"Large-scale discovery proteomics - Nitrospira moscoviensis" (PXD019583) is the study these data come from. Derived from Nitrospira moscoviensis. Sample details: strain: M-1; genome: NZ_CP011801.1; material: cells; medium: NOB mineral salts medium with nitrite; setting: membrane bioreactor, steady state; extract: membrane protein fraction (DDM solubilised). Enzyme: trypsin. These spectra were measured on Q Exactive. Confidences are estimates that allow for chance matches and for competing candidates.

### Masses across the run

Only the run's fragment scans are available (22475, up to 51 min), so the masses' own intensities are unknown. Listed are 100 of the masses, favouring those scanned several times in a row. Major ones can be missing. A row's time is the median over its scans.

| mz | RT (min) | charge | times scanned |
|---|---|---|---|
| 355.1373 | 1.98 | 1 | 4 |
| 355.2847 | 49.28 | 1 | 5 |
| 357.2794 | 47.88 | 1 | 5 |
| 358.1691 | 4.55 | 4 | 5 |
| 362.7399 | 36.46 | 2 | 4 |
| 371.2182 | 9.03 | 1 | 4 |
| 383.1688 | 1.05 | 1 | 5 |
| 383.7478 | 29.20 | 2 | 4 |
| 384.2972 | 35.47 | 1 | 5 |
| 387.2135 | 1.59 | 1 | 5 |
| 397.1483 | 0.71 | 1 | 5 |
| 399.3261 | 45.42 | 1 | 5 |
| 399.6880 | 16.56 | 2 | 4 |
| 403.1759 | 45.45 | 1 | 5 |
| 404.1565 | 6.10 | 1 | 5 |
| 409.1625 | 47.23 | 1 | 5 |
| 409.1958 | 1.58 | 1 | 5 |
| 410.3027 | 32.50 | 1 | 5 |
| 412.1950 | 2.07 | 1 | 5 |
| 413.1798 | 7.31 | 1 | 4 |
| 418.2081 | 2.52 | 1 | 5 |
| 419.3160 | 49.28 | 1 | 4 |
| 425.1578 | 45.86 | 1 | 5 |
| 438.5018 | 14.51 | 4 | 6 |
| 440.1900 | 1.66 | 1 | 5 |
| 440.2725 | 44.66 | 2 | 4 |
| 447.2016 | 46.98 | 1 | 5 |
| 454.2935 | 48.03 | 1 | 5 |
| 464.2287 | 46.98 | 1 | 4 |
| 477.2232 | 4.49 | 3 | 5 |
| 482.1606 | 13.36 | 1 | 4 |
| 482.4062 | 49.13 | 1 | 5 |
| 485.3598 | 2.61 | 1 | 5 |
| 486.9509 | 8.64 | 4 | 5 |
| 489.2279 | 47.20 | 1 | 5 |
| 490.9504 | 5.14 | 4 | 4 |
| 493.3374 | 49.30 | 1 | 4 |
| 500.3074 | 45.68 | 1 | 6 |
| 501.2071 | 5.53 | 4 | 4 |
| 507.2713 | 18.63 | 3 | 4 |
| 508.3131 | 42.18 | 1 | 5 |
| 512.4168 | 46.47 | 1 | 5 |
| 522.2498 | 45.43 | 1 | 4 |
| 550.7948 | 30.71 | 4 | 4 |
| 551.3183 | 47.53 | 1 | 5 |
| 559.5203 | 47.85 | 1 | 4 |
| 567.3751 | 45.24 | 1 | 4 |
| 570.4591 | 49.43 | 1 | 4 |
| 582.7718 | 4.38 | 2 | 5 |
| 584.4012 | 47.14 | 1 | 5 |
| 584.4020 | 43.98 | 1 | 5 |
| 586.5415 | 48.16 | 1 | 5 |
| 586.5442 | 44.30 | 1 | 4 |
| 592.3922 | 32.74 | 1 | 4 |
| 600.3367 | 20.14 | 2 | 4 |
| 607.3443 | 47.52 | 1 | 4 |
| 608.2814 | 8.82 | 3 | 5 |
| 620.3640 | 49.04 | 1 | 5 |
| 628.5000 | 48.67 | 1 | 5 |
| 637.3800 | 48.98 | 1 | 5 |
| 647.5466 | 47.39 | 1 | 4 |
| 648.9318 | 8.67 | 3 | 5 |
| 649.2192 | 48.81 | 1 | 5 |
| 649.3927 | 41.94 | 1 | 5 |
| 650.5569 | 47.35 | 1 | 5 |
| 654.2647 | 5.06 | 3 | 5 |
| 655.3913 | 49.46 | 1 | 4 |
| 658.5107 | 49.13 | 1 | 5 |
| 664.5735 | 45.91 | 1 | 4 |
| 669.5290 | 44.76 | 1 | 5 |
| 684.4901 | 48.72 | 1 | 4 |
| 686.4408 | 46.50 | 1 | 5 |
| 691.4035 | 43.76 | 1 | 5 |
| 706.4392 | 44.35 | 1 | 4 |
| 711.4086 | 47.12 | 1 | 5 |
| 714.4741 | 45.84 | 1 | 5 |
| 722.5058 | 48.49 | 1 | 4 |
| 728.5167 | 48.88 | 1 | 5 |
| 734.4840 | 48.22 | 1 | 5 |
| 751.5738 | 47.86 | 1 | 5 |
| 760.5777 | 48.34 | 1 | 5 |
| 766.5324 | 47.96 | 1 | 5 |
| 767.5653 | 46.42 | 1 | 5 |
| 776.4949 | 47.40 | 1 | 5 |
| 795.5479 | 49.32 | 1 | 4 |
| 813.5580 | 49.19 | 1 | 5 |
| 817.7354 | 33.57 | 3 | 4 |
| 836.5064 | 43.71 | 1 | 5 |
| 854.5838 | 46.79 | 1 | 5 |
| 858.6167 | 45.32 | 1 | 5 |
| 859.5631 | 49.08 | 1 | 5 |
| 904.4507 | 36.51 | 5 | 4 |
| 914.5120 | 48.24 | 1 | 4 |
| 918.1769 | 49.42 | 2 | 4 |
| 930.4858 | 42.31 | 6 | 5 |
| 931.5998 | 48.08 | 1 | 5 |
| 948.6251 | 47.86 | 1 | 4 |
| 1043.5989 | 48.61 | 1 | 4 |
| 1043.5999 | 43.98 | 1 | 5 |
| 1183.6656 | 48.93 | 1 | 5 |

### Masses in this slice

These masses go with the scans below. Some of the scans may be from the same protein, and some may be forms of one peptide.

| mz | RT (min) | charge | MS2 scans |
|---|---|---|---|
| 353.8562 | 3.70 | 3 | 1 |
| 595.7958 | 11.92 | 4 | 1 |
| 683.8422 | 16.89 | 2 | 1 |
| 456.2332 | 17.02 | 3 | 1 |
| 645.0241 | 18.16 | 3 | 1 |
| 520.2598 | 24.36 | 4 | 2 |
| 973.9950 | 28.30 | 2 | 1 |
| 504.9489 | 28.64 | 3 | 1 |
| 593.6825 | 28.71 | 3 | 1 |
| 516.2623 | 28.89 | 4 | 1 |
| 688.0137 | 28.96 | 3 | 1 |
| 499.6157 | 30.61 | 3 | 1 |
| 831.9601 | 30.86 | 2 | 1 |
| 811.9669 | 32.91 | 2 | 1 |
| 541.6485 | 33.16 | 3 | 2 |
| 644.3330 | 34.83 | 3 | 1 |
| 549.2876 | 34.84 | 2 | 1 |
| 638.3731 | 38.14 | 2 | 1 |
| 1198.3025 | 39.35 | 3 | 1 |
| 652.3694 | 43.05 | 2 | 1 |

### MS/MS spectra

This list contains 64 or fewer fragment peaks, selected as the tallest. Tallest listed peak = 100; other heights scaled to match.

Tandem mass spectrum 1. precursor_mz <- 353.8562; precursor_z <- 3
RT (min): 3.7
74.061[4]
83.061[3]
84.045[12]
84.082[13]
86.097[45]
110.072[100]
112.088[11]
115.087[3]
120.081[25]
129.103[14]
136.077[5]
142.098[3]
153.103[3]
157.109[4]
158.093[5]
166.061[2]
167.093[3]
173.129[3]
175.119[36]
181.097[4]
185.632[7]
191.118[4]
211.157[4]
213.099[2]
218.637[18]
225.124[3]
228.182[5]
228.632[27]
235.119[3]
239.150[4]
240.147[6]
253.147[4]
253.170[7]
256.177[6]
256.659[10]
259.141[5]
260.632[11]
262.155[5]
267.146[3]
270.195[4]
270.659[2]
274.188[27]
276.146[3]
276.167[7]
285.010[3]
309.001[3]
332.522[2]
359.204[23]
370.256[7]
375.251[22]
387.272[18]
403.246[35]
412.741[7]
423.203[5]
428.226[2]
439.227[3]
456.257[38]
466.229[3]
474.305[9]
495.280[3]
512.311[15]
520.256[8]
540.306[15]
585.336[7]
Peak labels: 175.119 (y1), 276.167 (y2), 423.203 (y3), 520.256 (y4), 260.632 (y4++), 256.177 (b2), 403.246 (b3), 540.306 (b4), 270.659 (b4++), 157.109 (y1-H2O), 158.093 (y1-NH3), 259.141 (y2-NH3), 359.204 (y3-CH4SO), 456.257 (y4-CH4SO), 228.632 (y4-CH4SO++), 239.150 (b2-NH3), 228.182 (a2), 375.251 (a3), 512.311 (a4), 332.522 (p-CH4SO+++), 235.119 (internal HP), 74.061 (imm. T), 110.072 (imm. H), 112.088 (imm. R-NH3), 120.081 (imm. F)
Peptide call: RVFHPM[Oxidation]TR [99%]
Source protein: OmpA-like domain-containing protein (NITMOv2_0169, A0A0K2G6X2)

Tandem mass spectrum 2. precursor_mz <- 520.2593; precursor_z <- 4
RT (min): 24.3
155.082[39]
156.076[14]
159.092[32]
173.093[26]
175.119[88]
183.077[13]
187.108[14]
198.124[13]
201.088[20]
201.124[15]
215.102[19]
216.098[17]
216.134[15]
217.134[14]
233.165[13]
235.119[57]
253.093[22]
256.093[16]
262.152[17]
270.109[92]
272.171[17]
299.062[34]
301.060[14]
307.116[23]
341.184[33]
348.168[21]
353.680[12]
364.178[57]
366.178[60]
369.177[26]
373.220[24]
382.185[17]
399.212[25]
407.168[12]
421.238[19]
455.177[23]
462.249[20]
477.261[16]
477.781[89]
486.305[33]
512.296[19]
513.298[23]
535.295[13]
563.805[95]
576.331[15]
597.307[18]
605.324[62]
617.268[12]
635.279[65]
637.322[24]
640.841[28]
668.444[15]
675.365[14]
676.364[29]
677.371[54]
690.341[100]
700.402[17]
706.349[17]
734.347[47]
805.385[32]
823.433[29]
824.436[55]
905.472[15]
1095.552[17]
Peak labels: 175.119 (y1), 421.238 (y6++), 477.781 (y7++), 535.295 (y8++), 563.805 (y9++), 637.322 (y10++), 366.178 (b3), 635.279 (b6), 734.347 (b7), 805.385 (b8), 477.261 (y3-NH3), 576.331 (y4-NH3), 677.371 (y5-NH3), 824.436 (y6-NH3), 605.324 (y10-CH4SO++), 348.168 (b3-H2O), 617.268 (b6-H2O), 201.124 (a2), 706.349 (a7), 270.109 (internal PGD), 369.177 (internal PGDV), 407.168 (internal DHPG)
Peptide call: LDHPGDVAM[Oxidation]GDLFTVYRR [99%]
Source protein: OmpA-like domain-containing protein (NITMOv2_0169, A0A0K2G6X2)

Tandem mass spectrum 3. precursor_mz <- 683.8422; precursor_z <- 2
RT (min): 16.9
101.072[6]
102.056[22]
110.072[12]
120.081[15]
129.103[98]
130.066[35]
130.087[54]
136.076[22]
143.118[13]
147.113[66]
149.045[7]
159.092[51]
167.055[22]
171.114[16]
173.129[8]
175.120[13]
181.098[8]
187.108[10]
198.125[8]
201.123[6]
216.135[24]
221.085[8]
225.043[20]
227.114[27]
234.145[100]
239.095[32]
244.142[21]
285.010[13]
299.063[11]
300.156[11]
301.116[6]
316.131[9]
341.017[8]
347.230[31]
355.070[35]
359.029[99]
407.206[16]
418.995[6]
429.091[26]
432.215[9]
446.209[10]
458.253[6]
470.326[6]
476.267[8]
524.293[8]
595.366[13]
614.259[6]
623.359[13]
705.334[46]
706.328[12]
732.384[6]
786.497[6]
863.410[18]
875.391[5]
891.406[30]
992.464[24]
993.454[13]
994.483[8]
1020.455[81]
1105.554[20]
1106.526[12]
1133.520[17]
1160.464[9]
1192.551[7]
Peak labels: 147.113 (y1), 234.145 (y2), 347.230 (y3), 476.267 (y4), 863.410 (y7), 432.215 (y7++), 244.142 (b2), 407.206 (b3), 705.334 (b6), 891.406 (b7), 446.209 (b7++), 1020.455 (b8), 1133.520 (b9), 129.103 (y1-H2O), 130.087 (y1-NH3), 216.135 (y2-H2O), 458.253 (y4-H2O), 1106.526 (y9-NH3), 227.114 (b2-NH3), 992.464 (a8), 173.129 (internal LS-CO), 201.123 (internal LS), 316.131 (internal WE), 614.259 (internal PSNWE), 102.056 (imm. E), 136.076 (imm. Y), 159.092 (imm. W)
Peptide call: SRYPSNWELSK [99%]
Source protein: OmpA-like domain-containing protein (NITMOv2_0169, A0A0K2G6X2)

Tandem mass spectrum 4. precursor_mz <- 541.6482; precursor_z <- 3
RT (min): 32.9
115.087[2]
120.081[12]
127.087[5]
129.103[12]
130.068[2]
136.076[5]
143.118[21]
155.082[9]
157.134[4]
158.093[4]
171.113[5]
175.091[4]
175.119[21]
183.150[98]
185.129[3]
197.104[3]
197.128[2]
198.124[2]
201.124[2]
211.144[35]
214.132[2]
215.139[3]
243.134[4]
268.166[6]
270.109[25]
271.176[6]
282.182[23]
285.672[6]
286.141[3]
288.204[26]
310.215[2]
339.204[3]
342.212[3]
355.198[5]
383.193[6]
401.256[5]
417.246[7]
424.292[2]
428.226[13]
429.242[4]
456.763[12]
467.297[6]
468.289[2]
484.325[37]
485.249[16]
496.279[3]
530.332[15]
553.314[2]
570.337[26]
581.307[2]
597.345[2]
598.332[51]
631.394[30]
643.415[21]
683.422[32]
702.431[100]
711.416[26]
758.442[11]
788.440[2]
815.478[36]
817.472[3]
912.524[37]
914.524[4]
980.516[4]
Peak labels: 175.119 (y1), 288.204 (y2), 417.246 (y3), 530.332 (y4), 643.415 (y5), 758.442 (y6), 912.524 (y8), 456.763 (y8++), 214.132 (b2), 428.226 (b4), 485.249 (b5), 598.332 (b6), 711.416 (b7), 980.516 (b10), 158.093 (y1-NH3), 271.176 (y2-NH3), 197.104 (b2-NH3), 581.307 (b6-NH3), 570.337 (a6), 683.422 (a7), 268.166 (internal LPG), 270.109 (internal PGD), 286.141 (internal DGL), 383.193 (internal LPGD), 496.279 (internal PGDLL)
Peptide call: GRVDGLLPGDLLELR [99%]
Source protein: OmpA-like domain-containing protein (NITMOv2_0169, A0A0K2G6X2)

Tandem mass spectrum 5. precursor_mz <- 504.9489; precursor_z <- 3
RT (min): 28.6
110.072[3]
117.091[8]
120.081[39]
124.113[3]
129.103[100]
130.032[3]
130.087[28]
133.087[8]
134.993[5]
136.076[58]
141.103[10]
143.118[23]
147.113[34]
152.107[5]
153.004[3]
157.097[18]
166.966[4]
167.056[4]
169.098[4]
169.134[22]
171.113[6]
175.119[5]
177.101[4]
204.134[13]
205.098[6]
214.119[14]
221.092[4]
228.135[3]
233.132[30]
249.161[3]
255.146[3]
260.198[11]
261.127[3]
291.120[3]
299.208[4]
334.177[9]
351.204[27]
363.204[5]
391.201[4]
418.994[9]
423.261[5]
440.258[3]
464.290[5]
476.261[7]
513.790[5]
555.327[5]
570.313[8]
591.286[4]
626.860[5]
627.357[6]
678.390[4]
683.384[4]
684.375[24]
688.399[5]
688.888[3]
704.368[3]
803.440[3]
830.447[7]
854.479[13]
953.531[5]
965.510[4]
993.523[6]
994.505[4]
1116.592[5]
Peak labels: 147.113 (y1), 260.198 (y2), 423.261 (y3), 570.313 (y9++), 626.860 (y10++), 261.127 (b2), 129.103 (y1-H2O), 130.087 (y1-NH3), 233.132 (a2), 120.081 (imm. F), 136.076 (imm. Y), 627.357 (y10++ isotope)
Peptide call: M[Oxidation]ILGRLDQFYLK [90%]
Source protein: OmpA-like domain-containing protein (NITMOv2_0169, A0A0K2G6X2)

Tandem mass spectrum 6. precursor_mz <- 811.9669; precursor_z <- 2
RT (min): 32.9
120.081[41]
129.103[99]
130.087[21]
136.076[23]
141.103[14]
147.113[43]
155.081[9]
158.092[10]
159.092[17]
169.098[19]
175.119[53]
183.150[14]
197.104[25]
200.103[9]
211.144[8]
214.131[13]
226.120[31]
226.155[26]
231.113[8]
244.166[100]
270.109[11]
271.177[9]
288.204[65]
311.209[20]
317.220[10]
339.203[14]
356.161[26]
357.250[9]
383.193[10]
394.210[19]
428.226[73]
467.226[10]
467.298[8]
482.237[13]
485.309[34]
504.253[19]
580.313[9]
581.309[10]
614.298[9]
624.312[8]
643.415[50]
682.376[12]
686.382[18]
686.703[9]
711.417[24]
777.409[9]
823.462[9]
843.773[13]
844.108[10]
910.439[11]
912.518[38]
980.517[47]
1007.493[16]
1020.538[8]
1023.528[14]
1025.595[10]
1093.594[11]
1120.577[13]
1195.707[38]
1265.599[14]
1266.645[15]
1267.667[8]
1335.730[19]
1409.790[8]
Same neutral mass as scan 4, at another charge and at about the same time. Recurring here: that scan's b2, b4, b7, b10, y1, y2, y5 and y8.
Peak labels: 175.119 (y1), 288.204 (y2), 643.415 (y5), 912.518 (y8), 1025.595 (y9), 1195.707 (y11), 214.131 (b2), 428.226 (b4), 711.417 (b7), 980.517 (b10), 1093.594 (b11), 1335.730 (b13), 158.092 (y1-NH3), 271.177 (y2-NH3), 197.104 (b2-NH3), 581.309 (b6-NH3), 270.109 (internal PGD), 383.193 (internal LPGD)
Peptide call: GRVDGLLPGDLLELR [99%]
Source protein: OmpA-like domain-containing protein (NITMOv2_0169, A0A0K2G6X2)

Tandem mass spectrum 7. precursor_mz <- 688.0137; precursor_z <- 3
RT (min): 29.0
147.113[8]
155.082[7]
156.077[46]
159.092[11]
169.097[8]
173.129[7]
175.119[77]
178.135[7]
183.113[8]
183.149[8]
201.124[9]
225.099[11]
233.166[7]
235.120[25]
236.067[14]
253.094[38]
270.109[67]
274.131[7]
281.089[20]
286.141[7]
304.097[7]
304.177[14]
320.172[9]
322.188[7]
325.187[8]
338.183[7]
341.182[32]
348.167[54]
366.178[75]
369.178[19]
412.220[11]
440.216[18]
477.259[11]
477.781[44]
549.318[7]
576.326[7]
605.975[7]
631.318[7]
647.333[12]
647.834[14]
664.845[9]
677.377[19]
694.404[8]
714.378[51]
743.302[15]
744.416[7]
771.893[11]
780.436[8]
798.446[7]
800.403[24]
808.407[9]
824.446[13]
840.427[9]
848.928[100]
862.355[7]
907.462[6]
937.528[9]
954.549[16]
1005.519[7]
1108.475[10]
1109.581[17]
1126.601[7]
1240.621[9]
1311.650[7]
Against scan 2, this peptide measures about 15.99 Da lighter. The peaks in common include scan 2's b3, y1 and y7++.
Peak labels: 175.119 (y1), 694.404 (y5), 954.549 (y7), 477.781 (y7++), 1126.601 (y9), 664.845 (y11++), 714.378 (y12++), 771.893 (y13++), 800.403 (y14++), 848.928 (y15++), 366.178 (b3), 1108.475 (b11), 477.259 (y3-NH3), 576.326 (y4-NH3), 677.377 (y5-NH3), 824.446 (y6-NH3), 937.528 (y7-NH3), 1109.581 (y9-NH3), 1240.621 (y10-NH3), 1311.650 (y11-NH3), 348.167 (b3-H2O), 201.124 (a2), 338.183 (a3), 155.082 (internal PG), 225.099 (internal DH-CO), 235.120 (internal HP), 253.094 (internal DH), 270.109 (internal PGD), 286.141 (internal DVA), 304.097 (internal MGD), 320.172 (internal YR), 369.178 (internal PGDV), 440.216 (internal PGDVA)
Peptide call: LDHPGDVAMGDLFTVYRR [99%]
Source protein: OmpA-like domain-containing protein (NITMOv2_0169, A0A0K2G6X2)

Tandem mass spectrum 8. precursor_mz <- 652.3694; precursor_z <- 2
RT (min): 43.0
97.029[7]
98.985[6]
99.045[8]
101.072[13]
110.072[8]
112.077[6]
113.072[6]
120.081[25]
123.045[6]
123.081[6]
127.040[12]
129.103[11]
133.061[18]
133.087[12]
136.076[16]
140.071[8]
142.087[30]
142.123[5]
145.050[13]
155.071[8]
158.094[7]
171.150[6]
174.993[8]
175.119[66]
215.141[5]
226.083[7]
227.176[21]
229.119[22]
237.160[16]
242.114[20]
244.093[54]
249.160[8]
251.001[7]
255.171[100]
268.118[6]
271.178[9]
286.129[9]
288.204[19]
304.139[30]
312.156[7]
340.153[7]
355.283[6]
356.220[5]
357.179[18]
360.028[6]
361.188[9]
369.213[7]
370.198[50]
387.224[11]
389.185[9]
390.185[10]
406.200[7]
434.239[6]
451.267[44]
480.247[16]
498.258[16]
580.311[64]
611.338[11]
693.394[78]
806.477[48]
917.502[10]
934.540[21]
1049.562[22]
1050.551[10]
Peak labels: 175.119 (y1), 288.204 (y2), 451.267 (y3), 580.311 (y4), 693.394 (y5), 806.477 (y6), 934.540 (y7), 1049.562 (y8), 142.087 (b1), 255.171 (b2), 370.198 (b3), 498.258 (b4), 611.338 (b5), 158.094 (y1-NH3), 271.178 (y2-NH3), 434.239 (y3-NH3), 237.160 (b2-H2O), 480.247 (b4-H2O), 227.176 (a2), 229.119 (internal LD), 244.093 (internal DQ), 356.220 (internal LIE), 357.179 (internal LDQ), 406.200 (internal IEY), 101.072 (imm. Q), 136.076 (imm. Y)
Peptide call: [Formyl]-LLDQLIEYLR [90%]
Source protein: OmpA-like domain-containing protein (NITMOv2_0169, A0A0K2G6X2)

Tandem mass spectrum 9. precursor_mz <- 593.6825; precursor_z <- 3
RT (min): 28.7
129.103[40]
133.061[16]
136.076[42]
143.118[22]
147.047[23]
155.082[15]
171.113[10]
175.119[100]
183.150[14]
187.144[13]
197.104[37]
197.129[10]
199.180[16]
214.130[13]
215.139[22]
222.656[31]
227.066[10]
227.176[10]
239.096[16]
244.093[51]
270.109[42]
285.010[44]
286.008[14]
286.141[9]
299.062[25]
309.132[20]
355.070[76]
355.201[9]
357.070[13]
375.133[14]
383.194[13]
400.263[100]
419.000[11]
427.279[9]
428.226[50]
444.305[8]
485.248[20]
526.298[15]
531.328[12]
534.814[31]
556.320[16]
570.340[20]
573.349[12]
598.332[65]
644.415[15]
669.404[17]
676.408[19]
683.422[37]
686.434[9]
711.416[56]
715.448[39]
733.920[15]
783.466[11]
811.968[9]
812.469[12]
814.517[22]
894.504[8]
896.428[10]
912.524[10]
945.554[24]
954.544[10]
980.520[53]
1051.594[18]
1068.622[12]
Compared with scan 4, this peptide measures about 156.10 Da heavier. Recurring here: scan 4's b2, b4, b5, b6, b7, b10 and y1. Moved by the same mass, divided by the ion's charge: that scan's y2 to 444.305 (y3 here), y3 to 573.349 (y4 here), y4 to 686.434 (y5 here), y8 to 1068.622 (y9 here), y8++ to 534.814 (y9++ here).
Peak labels: 175.119 (y1), 444.305 (y3), 222.656 (y3++), 573.349 (y4), 686.434 (y5), 400.263 (y6++), 1068.622 (y9), 534.814 (y9++), 676.408 (y12++), 733.920 (y13++), 214.130 (b2), 428.226 (b4), 485.248 (b5), 598.332 (b6), 711.416 (b7), 980.520 (b10), 427.279 (y3-NH3), 556.320 (y4-NH3), 669.404 (y5-NH3), 954.544 (y8-NH3), 1051.594 (y9-NH3), 526.298 (y9-NH3++), 197.104 (b2-NH3), 570.340 (a6), 683.422 (a7), 143.118 (internal GL-CO), 155.082 (internal PG), 171.113 (internal GL), 199.180 (internal LL-CO), 227.176 (internal LL), 270.109 (internal PGD), 286.141 (internal DGL), 383.194 (internal LPGD)
Peptide call: GRVDGLLPGDLLELRR [99%]
Source protein: OmpA-like domain-containing protein (NITMOv2_0169, A0A0K2G6X2)

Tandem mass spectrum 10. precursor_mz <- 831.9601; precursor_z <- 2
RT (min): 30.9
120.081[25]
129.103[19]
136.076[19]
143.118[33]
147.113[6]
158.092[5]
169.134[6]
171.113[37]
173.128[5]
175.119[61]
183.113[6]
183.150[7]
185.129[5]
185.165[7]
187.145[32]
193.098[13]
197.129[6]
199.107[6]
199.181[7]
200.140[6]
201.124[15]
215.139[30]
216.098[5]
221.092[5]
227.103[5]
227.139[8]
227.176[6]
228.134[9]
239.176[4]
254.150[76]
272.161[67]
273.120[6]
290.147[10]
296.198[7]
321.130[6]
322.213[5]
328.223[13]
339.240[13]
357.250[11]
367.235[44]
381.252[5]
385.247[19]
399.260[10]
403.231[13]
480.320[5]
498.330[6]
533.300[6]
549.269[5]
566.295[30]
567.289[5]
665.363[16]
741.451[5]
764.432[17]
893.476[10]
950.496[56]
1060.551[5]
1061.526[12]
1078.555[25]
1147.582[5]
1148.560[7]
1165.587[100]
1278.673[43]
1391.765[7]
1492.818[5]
Peak labels: 175.119 (y1), 290.147 (y2), 403.231 (y3), 566.295 (y4), 665.363 (y5), 764.432 (y6), 893.476 (y7), 950.496 (y8), 1078.555 (y9), 1165.587 (y10), 1278.673 (y11), 1391.765 (y12), 1492.818 (y13), 171.113 (b2), 272.161 (b3), 385.247 (b4), 498.330 (b5), 158.092 (y1-NH3), 273.120 (y2-NH3), 549.269 (y4-NH3), 1060.551 (y9-H2O), 1061.526 (y9-NH3), 1147.582 (y10-H2O), 1148.560 (y10-NH3), 254.150 (b3-H2O), 367.235 (b4-H2O), 480.320 (b5-H2O), 143.118 (a2), 357.250 (a4), 173.128 (internal VT-CO), 183.113 (internal VT-H2O), 187.145 (internal TL-CO), 197.129 (internal TL-H2O), 199.181 (internal LL-CO), 201.124 (internal VT), 215.139 (internal TL), 216.098 (internal SQ), 227.176 (internal LL), 328.223 (internal TLL), 136.076 (imm. Y)
Peptide call: AVTLLSQGEVVYLDR [99%]
Source protein: OmpA-like domain-containing protein (NITMOv2_0169, A0A0K2G6X2)

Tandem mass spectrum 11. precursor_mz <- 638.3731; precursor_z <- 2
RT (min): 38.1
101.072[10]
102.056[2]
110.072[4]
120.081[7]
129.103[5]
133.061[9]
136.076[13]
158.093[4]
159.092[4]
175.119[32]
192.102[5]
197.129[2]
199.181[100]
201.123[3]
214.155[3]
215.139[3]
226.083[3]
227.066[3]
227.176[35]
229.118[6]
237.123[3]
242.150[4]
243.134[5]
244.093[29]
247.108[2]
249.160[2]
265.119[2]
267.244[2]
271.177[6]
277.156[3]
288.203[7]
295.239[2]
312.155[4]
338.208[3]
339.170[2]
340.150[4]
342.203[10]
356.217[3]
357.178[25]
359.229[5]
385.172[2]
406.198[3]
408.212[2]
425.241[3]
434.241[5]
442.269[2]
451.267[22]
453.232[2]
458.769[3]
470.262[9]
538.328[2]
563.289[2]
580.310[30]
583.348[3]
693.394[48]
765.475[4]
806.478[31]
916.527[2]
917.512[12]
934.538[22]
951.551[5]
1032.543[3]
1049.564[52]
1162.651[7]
Relative to scan 8, the neutral mass is about 27.99 Da lighter. Recurring here: that scan's y1, y2, y3, y4, y5, y6, y7 and y8. Shifted by that mass: that scan's b2 to 227.176, b3 to 342.203, b4 to 470.262, b5 to 583.348.
Peak labels: 175.119 (y1), 288.203 (y2), 451.267 (y3), 580.310 (y4), 693.394 (y5), 806.478 (y6), 934.538 (y7), 1049.564 (y8), 1162.651 (y9), 227.176 (b2), 342.203 (b3), 470.262 (b4), 583.348 (b5), 158.093 (y1-NH3), 271.177 (y2-NH3), 434.241 (y3-NH3), 563.289 (y4-NH3), 916.527 (y7-H2O), 917.512 (y7-NH3), 458.769 (y7-H2O++), 1032.543 (y8-NH3), 453.232 (b4-NH3), 199.181 (a2), 442.269 (a4), 201.123 (internal LD-CO), 214.155 (internal QL-CO), 215.139 (internal IE-CO), 229.118 (internal LD), 242.150 (internal QL), 243.134 (internal IE), 244.093 (internal DQ), 249.160 (internal YL-CO), 277.156 (internal YL), 338.208 (internal LIE-H2O), 356.217 (internal LIE), 357.178 (internal LDQ), 406.198 (internal IEY), 101.072 (imm. Q), 102.056 (imm. E), 136.076 (imm. Y)
Peptide call: LLDQLIEYLR [99%]
Source protein: OmpA-like domain-containing protein (NITMOv2_0169, A0A0K2G6X2)

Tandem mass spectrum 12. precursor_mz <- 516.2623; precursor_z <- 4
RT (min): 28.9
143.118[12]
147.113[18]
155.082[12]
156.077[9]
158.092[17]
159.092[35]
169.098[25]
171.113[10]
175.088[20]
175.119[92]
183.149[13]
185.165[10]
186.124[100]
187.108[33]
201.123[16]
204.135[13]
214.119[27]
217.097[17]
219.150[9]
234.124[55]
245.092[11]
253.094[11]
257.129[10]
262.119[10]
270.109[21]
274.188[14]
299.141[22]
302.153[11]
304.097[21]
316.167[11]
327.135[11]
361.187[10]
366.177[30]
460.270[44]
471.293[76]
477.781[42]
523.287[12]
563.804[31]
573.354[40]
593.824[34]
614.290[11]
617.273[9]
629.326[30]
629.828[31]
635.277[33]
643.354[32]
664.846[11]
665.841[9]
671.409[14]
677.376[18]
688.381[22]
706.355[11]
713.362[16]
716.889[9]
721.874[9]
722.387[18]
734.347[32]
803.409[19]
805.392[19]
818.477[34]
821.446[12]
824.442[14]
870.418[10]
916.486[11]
Same neutral mass as scan 7, at another charge and at about the same time. Shared peaks include that scan's b3, y1, y7++ and y11++.
Peak labels: 175.119 (y1), 477.781 (y7++), 563.804 (y9++), 629.326 (y10++), 664.846 (y11++), 366.177 (b3), 635.277 (b6), 734.347 (b7), 805.392 (b8), 158.092 (y1-NH3), 677.376 (y5-NH3), 824.442 (y6-NH3), 617.273 (b6-H2O), 201.123 (a2), 706.355 (a7), 270.109 (internal PGD), 302.153 (internal VAM), 304.097 (internal MGD), 629.828 (y10++ isotope)
Peptide call: LDHPGDVAMGDLFTVYRR [90%]
Source protein: OmpA-like domain-containing protein (NITMOv2_0169, A0A0K2G6X2)

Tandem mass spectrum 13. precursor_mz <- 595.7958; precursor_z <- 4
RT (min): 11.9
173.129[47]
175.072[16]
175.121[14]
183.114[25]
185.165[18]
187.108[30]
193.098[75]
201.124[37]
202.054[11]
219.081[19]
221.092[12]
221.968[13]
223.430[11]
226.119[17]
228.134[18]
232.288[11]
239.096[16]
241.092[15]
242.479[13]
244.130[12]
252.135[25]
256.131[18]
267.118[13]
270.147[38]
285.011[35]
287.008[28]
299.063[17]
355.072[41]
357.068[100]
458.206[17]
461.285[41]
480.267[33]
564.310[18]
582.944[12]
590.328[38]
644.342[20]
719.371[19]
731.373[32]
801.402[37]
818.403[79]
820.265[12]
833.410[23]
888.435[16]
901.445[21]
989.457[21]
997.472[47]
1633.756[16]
Peak labels: 461.285 (y4), 590.328 (y5), 719.371 (y6), 833.410 (y7), 801.402 (y15++), 997.472 (y19++), 201.124 (b2), 183.114 (b2-H2O), 270.147 (b3-H2O), 173.129 (a2), 226.119 (internal SVG-H2O), 244.130 (internal SVG)
Peptide call: LSSVGYGDSRPAAANTNEEGRTK [90%]
Source protein: OmpA-like domain-containing protein (NITMOv2_0169, A0A0K2G6X2)

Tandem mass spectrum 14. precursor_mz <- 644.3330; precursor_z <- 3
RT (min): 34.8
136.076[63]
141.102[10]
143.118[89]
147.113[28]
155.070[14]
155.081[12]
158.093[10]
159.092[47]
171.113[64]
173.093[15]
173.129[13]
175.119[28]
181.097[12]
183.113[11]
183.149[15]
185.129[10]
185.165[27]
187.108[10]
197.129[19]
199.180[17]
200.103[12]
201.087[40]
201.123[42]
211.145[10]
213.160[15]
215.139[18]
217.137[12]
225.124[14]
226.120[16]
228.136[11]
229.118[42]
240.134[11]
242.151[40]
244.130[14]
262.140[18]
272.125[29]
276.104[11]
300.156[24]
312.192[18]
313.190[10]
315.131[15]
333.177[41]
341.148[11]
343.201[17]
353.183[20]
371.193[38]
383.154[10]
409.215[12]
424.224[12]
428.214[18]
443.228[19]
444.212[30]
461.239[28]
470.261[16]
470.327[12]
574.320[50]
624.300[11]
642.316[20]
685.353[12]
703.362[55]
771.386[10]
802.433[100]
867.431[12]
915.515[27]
Peak labels: 147.113 (y1), 262.140 (y2), 333.177 (y3), 461.239 (y4), 574.320 (y5), 703.362 (y6), 802.433 (y7), 915.515 (y8), 171.113 (b2), 242.151 (b3), 371.193 (b4), 470.261 (b5), 642.316 (b7), 244.130 (y2-H2O), 443.228 (y4-H2O), 444.212 (y4-NH3), 685.353 (y6-H2O), 353.183 (b4-H2O), 624.300 (b7-H2O), 867.431 (b10-H2O), 143.118 (a2), 343.201 (a4), 173.093 (internal AE-CO), 185.165 (internal IV-CO), 187.108 (internal VS), 200.103 (internal QA), 201.087 (internal AE), 201.123 (internal EV-CO), 213.160 (internal IV), 229.118 (internal EV), 272.125 (internal VGD), 276.104 (internal SGM), 300.156 (internal VAE), 313.190 (internal LQA), 315.131 (internal QAD), 428.214 (internal LQAD)
Peptide call: AVAEVGDVSGMIVELQADK [99%]
Source protein: OmpA-like domain-containing protein (NITMOv2_0169, A0A0K2G6X2)

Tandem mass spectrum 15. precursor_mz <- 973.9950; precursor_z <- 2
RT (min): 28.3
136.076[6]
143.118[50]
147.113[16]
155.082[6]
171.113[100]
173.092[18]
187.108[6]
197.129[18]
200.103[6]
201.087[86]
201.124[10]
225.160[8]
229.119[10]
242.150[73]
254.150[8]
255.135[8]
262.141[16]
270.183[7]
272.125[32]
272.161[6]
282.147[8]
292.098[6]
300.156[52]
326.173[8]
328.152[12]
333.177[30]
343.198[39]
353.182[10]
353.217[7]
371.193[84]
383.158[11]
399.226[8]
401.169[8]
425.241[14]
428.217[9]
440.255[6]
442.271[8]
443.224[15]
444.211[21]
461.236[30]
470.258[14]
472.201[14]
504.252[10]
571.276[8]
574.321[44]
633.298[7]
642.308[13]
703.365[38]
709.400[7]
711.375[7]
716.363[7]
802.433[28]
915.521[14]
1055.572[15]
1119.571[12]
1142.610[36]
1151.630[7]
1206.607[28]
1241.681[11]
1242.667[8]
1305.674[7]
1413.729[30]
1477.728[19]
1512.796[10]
Relative to scan 14, this peptide measures about 16.00 Da heavier. Shared peaks include that scan's y1, y2, y3, y4, y5, y6, y7 and y8.
Peak labels: 147.113 (y1), 262.141 (y2), 333.177 (y3), 461.236 (y4), 574.321 (y5), 703.365 (y6), 802.433 (y7), 915.521 (y8), 1119.571 (y10), 1206.607 (y11), 1305.674 (y12), 1477.728 (y14), 171.113 (b2), 242.150 (b3), 371.193 (b4), 470.258 (b5), 642.308 (b7), 443.224 (y4-H2O), 444.211 (y4-NH3), 1055.572 (y10-CH4SO), 1142.610 (y11-CH4SO), 1241.681 (y12-CH4SO), 1413.729 (y14-CH4SO), 1512.796 (y15-CH4SO), 353.182 (b4-H2O), 143.118 (a2), 343.198 (a4), 173.092 (internal AE-CO), 187.108 (internal VS), 200.103 (internal QA), 201.087 (internal AE), 201.124 (internal EV-CO), 229.119 (internal EV), 272.125 (internal VGD), 282.147 (internal VAE-H2O), 292.098 (internal SGM[Oxidation]), 300.156 (internal VAE), 399.226 (internal VAEV), 401.169 (internal EVGD), 428.217 (internal LQAD)
Peptide call: AVAEVGDVSGM[Oxidation]IVELQADK [99%]
Source protein: OmpA-like domain-containing protein (NITMOv2_0169, A0A0K2G6X2)

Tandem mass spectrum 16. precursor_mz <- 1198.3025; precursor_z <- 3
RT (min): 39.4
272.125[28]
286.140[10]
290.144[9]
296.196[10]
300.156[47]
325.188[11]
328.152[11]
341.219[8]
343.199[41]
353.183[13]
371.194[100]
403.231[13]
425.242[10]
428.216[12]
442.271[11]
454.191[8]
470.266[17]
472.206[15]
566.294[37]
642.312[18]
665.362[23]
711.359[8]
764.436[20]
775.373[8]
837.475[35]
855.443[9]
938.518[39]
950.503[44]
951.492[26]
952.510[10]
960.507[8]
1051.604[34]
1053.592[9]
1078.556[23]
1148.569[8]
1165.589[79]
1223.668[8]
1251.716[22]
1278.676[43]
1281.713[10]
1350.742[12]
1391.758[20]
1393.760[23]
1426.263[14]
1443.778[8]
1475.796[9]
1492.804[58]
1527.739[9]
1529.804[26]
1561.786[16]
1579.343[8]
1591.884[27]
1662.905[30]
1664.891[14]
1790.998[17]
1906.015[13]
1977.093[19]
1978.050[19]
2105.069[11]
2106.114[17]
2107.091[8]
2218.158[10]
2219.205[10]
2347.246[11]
Peak labels: 290.144 (y2), 403.231 (y3), 566.294 (y4), 665.362 (y5), 764.436 (y6), 950.503 (y8), 1078.556 (y9), 1165.589 (y10), 1278.676 (y11), 1391.758 (y12), 1492.804 (y13), 1591.884 (y14), 1662.905 (y15), 1790.998 (y16), 1906.015 (y17), 1977.093 (y18), 2347.246 (y21), 1223.668 (y22++), 371.194 (b4), 470.266 (b5), 642.312 (b7), 1148.569 (y10-NH3), 1475.796 (y13-NH3), 353.183 (b4-H2O), 343.199 (a4), 442.271 (a5), 272.125 (internal VGD), 286.140 (internal EVG), 300.156 (internal VAE), 428.216 (internal LQAD)
Peptide call: AVAEVGDVSGM[Oxidation]IVELQADKAVTLLSQGEVVYLDR selected as M+2 [85%] or AVAEVGDVSGM[Oxidation]IVELQ[Deamidated]ADKAVTLLSQGEVVYLDR selected as M+1 [10%]
Deamidation and a 13C precursor both add about 1 Da.
Source protein: OmpA-like domain-containing protein (NITMOv2_0169, A0A0K2G6X2)

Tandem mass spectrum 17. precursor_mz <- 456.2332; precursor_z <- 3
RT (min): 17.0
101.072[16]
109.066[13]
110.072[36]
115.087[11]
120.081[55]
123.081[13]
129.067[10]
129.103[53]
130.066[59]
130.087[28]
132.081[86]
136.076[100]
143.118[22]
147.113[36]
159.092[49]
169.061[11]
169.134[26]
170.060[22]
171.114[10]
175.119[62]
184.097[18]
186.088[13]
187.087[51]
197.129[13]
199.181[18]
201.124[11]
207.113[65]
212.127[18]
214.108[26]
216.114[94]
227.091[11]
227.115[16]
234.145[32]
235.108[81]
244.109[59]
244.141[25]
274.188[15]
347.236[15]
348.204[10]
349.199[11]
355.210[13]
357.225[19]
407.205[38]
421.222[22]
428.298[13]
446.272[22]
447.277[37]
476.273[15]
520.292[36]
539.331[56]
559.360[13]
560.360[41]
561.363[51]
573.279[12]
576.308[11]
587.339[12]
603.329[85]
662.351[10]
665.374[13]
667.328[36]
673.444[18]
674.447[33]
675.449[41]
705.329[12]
The same neutral mass as scan 3, at another charge and at about the same time. Recurring here: that scan's b2, b3, b6, y1, y2 and y4.
Peak labels: 147.113 (y1), 234.145 (y2), 476.273 (y4), 662.351 (y5), 244.141 (b2), 407.205 (b3), 705.329 (b6), 129.103 (y1-H2O), 130.087 (y1-NH3), 227.115 (b2-NH3), 573.279 (b5-H2O), 136.076 (imm. Y), 159.092 (imm. W)
Peptide call: SRYPSNWELSK [99%]
Source protein: OmpA-like domain-containing protein (NITMOv2_0169, A0A0K2G6X2)

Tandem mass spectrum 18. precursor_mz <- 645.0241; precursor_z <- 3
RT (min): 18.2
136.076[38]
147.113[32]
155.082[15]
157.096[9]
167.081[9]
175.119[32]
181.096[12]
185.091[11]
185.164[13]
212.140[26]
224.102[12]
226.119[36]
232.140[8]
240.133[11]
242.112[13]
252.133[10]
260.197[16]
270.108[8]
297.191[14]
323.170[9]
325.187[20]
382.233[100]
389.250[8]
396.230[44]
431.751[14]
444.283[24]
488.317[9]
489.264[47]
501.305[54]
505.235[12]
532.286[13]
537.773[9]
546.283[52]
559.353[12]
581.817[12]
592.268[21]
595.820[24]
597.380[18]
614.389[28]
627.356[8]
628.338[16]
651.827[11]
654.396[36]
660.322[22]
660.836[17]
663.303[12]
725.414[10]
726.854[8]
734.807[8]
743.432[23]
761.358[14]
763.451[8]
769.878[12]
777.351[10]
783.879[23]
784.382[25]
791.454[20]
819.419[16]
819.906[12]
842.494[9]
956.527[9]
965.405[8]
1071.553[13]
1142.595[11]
Peak labels: 147.113 (y1), 260.197 (y2), 444.283 (y4), 501.305 (y5), 614.389 (y6), 743.432 (y7), 842.494 (y8), 1142.595 (y11), 597.380 (b5), 654.396 (b6), 791.454 (b7), 396.230 (b7++), 431.751 (b8++), 489.264 (b9++), 546.283 (b10++), 595.820 (b11++), 725.414 (y7-H2O), 537.773 (b10-NH3++), 651.827 (b12-NH3++), 185.164 (a2), 155.082 (internal GP), 157.096 (internal PS-CO), 167.081 (internal PS-H2O), 185.091 (internal PS), 224.102 (internal GPS-H2O), 242.112 (internal GPS)
Peptide call: LVRVEGHADNVEIGPSLK [99%]
Source protein: OmpA-like domain-containing protein (NITMOv2_0169, A0A0K2G6X2)

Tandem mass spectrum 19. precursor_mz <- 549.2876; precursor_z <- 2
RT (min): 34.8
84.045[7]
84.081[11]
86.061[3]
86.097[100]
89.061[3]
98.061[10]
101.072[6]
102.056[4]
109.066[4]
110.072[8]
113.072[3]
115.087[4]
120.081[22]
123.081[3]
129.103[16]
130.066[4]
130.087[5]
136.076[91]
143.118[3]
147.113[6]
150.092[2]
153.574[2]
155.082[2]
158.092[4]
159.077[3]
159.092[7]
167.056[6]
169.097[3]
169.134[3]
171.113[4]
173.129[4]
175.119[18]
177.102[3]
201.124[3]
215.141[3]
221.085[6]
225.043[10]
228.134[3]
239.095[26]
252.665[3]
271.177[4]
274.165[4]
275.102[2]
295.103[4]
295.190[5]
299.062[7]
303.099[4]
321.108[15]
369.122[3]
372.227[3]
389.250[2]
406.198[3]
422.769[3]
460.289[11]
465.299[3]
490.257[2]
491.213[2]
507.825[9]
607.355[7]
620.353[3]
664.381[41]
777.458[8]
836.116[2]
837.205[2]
Peak labels: 175.119 (y1), 389.250 (y3), 460.289 (y4), 607.355 (y5), 664.381 (y6), 777.458 (y7), 321.108 (b2), 491.213 (b4), 158.092 (y1-NH3), 271.177 (y2-NH3), 372.227 (y3-NH3), 303.099 (b2-H2O), 406.198 (a3), 143.118 (internal LG-CO), 171.113 (internal LG), 215.141 (internal TI), 84.045 (imm. E-H2O), 86.097 (imm. L/I), 102.056 (imm. E), 120.081 (imm. F), 136.076 (imm. Y)
Peptide call: [Formyl]-EYLGFATIR [85%]
Source protein: OmpA-like domain-containing protein (NITMOv2_0169, A0A0K2G6X2)

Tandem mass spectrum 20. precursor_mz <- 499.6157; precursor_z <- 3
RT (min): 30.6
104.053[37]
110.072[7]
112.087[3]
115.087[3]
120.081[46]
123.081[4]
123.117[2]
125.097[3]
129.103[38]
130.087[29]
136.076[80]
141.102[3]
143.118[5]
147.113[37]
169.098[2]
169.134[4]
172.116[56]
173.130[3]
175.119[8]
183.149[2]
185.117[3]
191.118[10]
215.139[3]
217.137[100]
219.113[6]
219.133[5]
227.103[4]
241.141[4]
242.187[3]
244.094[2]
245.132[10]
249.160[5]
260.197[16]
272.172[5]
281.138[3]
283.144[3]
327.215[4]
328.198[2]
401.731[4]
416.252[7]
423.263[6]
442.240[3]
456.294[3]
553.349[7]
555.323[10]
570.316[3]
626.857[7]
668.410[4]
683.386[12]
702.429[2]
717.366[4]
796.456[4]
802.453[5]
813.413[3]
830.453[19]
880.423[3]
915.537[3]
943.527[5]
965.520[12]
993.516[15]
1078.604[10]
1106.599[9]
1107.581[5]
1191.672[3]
Compared with scan 5, this peptide measures about 16.00 Da lighter. Shared peaks include scan 5's y1, y2, y3, y9++ and y10++. Moved by the same mass: that scan's b2 to 245.132.
Peak labels: 147.113 (y1), 260.197 (y2), 423.263 (y3), 813.413 (y6), 570.316 (y9++), 626.857 (y10++), 245.132 (b2), 129.103 (y1-H2O), 130.087 (y1-NH3), 242.187 (y2-H2O), 217.137 (a2), 244.094 (internal DQ), 327.215 (internal LGR), 442.240 (internal GRLD), 104.053 (imm. M), 112.087 (imm. R-NH3), 120.081 (imm. F), 136.076 (imm. Y)
Peptide call: MILGRLDQFYLK [99%]
Source protein: OmpA-like domain-containing protein (NITMOv2_0169, A0A0K2G6X2)

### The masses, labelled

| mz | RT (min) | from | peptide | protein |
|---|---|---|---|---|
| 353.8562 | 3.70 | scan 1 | RVFHPM[Oxidation]TR | OmpA-like domain-containing protein (A0A0K2G6X2) |
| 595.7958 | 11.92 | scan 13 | LSSVGYGDSRPAAANTNEEGRTK | OmpA-like domain-containing protein (A0A0K2G6X2) |
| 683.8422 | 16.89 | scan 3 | SRYPSNWELSK | OmpA-like domain-containing protein (A0A0K2G6X2) |
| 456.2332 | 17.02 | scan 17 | SRYPSNWELSK | OmpA-like domain-containing protein (A0A0K2G6X2) |
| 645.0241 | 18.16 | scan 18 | LVRVEGHADNVEIGPSLK | OmpA-like domain-containing protein (A0A0K2G6X2) |
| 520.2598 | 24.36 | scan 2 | LDHPGDVAM[Oxidation]GDLFTVYRR | OmpA-like domain-containing protein (A0A0K2G6X2) |
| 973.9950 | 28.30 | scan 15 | AVAEVGDVSGM[Oxidation]IVELQADK | OmpA-like domain-containing protein (A0A0K2G6X2) |
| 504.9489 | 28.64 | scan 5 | M[Oxidation]ILGRLDQFYLK | OmpA-like domain-containing protein (A0A0K2G6X2) |
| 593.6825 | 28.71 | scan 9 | GRVDGLLPGDLLELRR | OmpA-like domain-containing protein (A0A0K2G6X2) |
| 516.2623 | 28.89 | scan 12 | LDHPGDVAMGDLFTVYRR | OmpA-like domain-containing protein (A0A0K2G6X2) |
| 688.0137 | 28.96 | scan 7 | LDHPGDVAMGDLFTVYRR | OmpA-like domain-containing protein (A0A0K2G6X2) |
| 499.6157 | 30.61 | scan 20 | MILGRLDQFYLK | OmpA-like domain-containing protein (A0A0K2G6X2) |
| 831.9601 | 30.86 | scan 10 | AVTLLSQGEVVYLDR | OmpA-like domain-containing protein (A0A0K2G6X2) |
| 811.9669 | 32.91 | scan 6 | GRVDGLLPGDLLELR | OmpA-like domain-containing protein (A0A0K2G6X2) |
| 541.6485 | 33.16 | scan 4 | GRVDGLLPGDLLELR | OmpA-like domain-containing protein (A0A0K2G6X2) |
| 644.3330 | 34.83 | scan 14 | AVAEVGDVSGMIVELQADK | OmpA-like domain-containing protein (A0A0K2G6X2) |
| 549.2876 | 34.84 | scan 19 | [Formyl]-EYLGFATIR | OmpA-like domain-containing protein (A0A0K2G6X2) |
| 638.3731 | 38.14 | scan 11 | LLDQLIEYLR | OmpA-like domain-containing protein (A0A0K2G6X2) |
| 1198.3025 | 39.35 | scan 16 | AVAEVGDVSGM[Oxidation]IVELQADKAVTLLSQGEVVYLDR selected as M+2 | OmpA-like domain-containing protein (A0A0K2G6X2) |
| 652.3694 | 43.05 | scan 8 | [Formyl]-LLDQLIEYLR | OmpA-like domain-containing protein (A0A0K2G6X2) |

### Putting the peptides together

- Scans 1, 2, 3, 4, 5, 6, 7, 8, 9, 10, 11, 12, 13, 14, 15, 16, 17, 18, 19 and 20: 13 peptides of OmpA-like domain-containing protein (NITMOv2_0169, A0A0K2G6X2). These scans cover residues 69-98, 101-117, 161-210, 329-338, 345-373 and 394-416 of its 519 residues.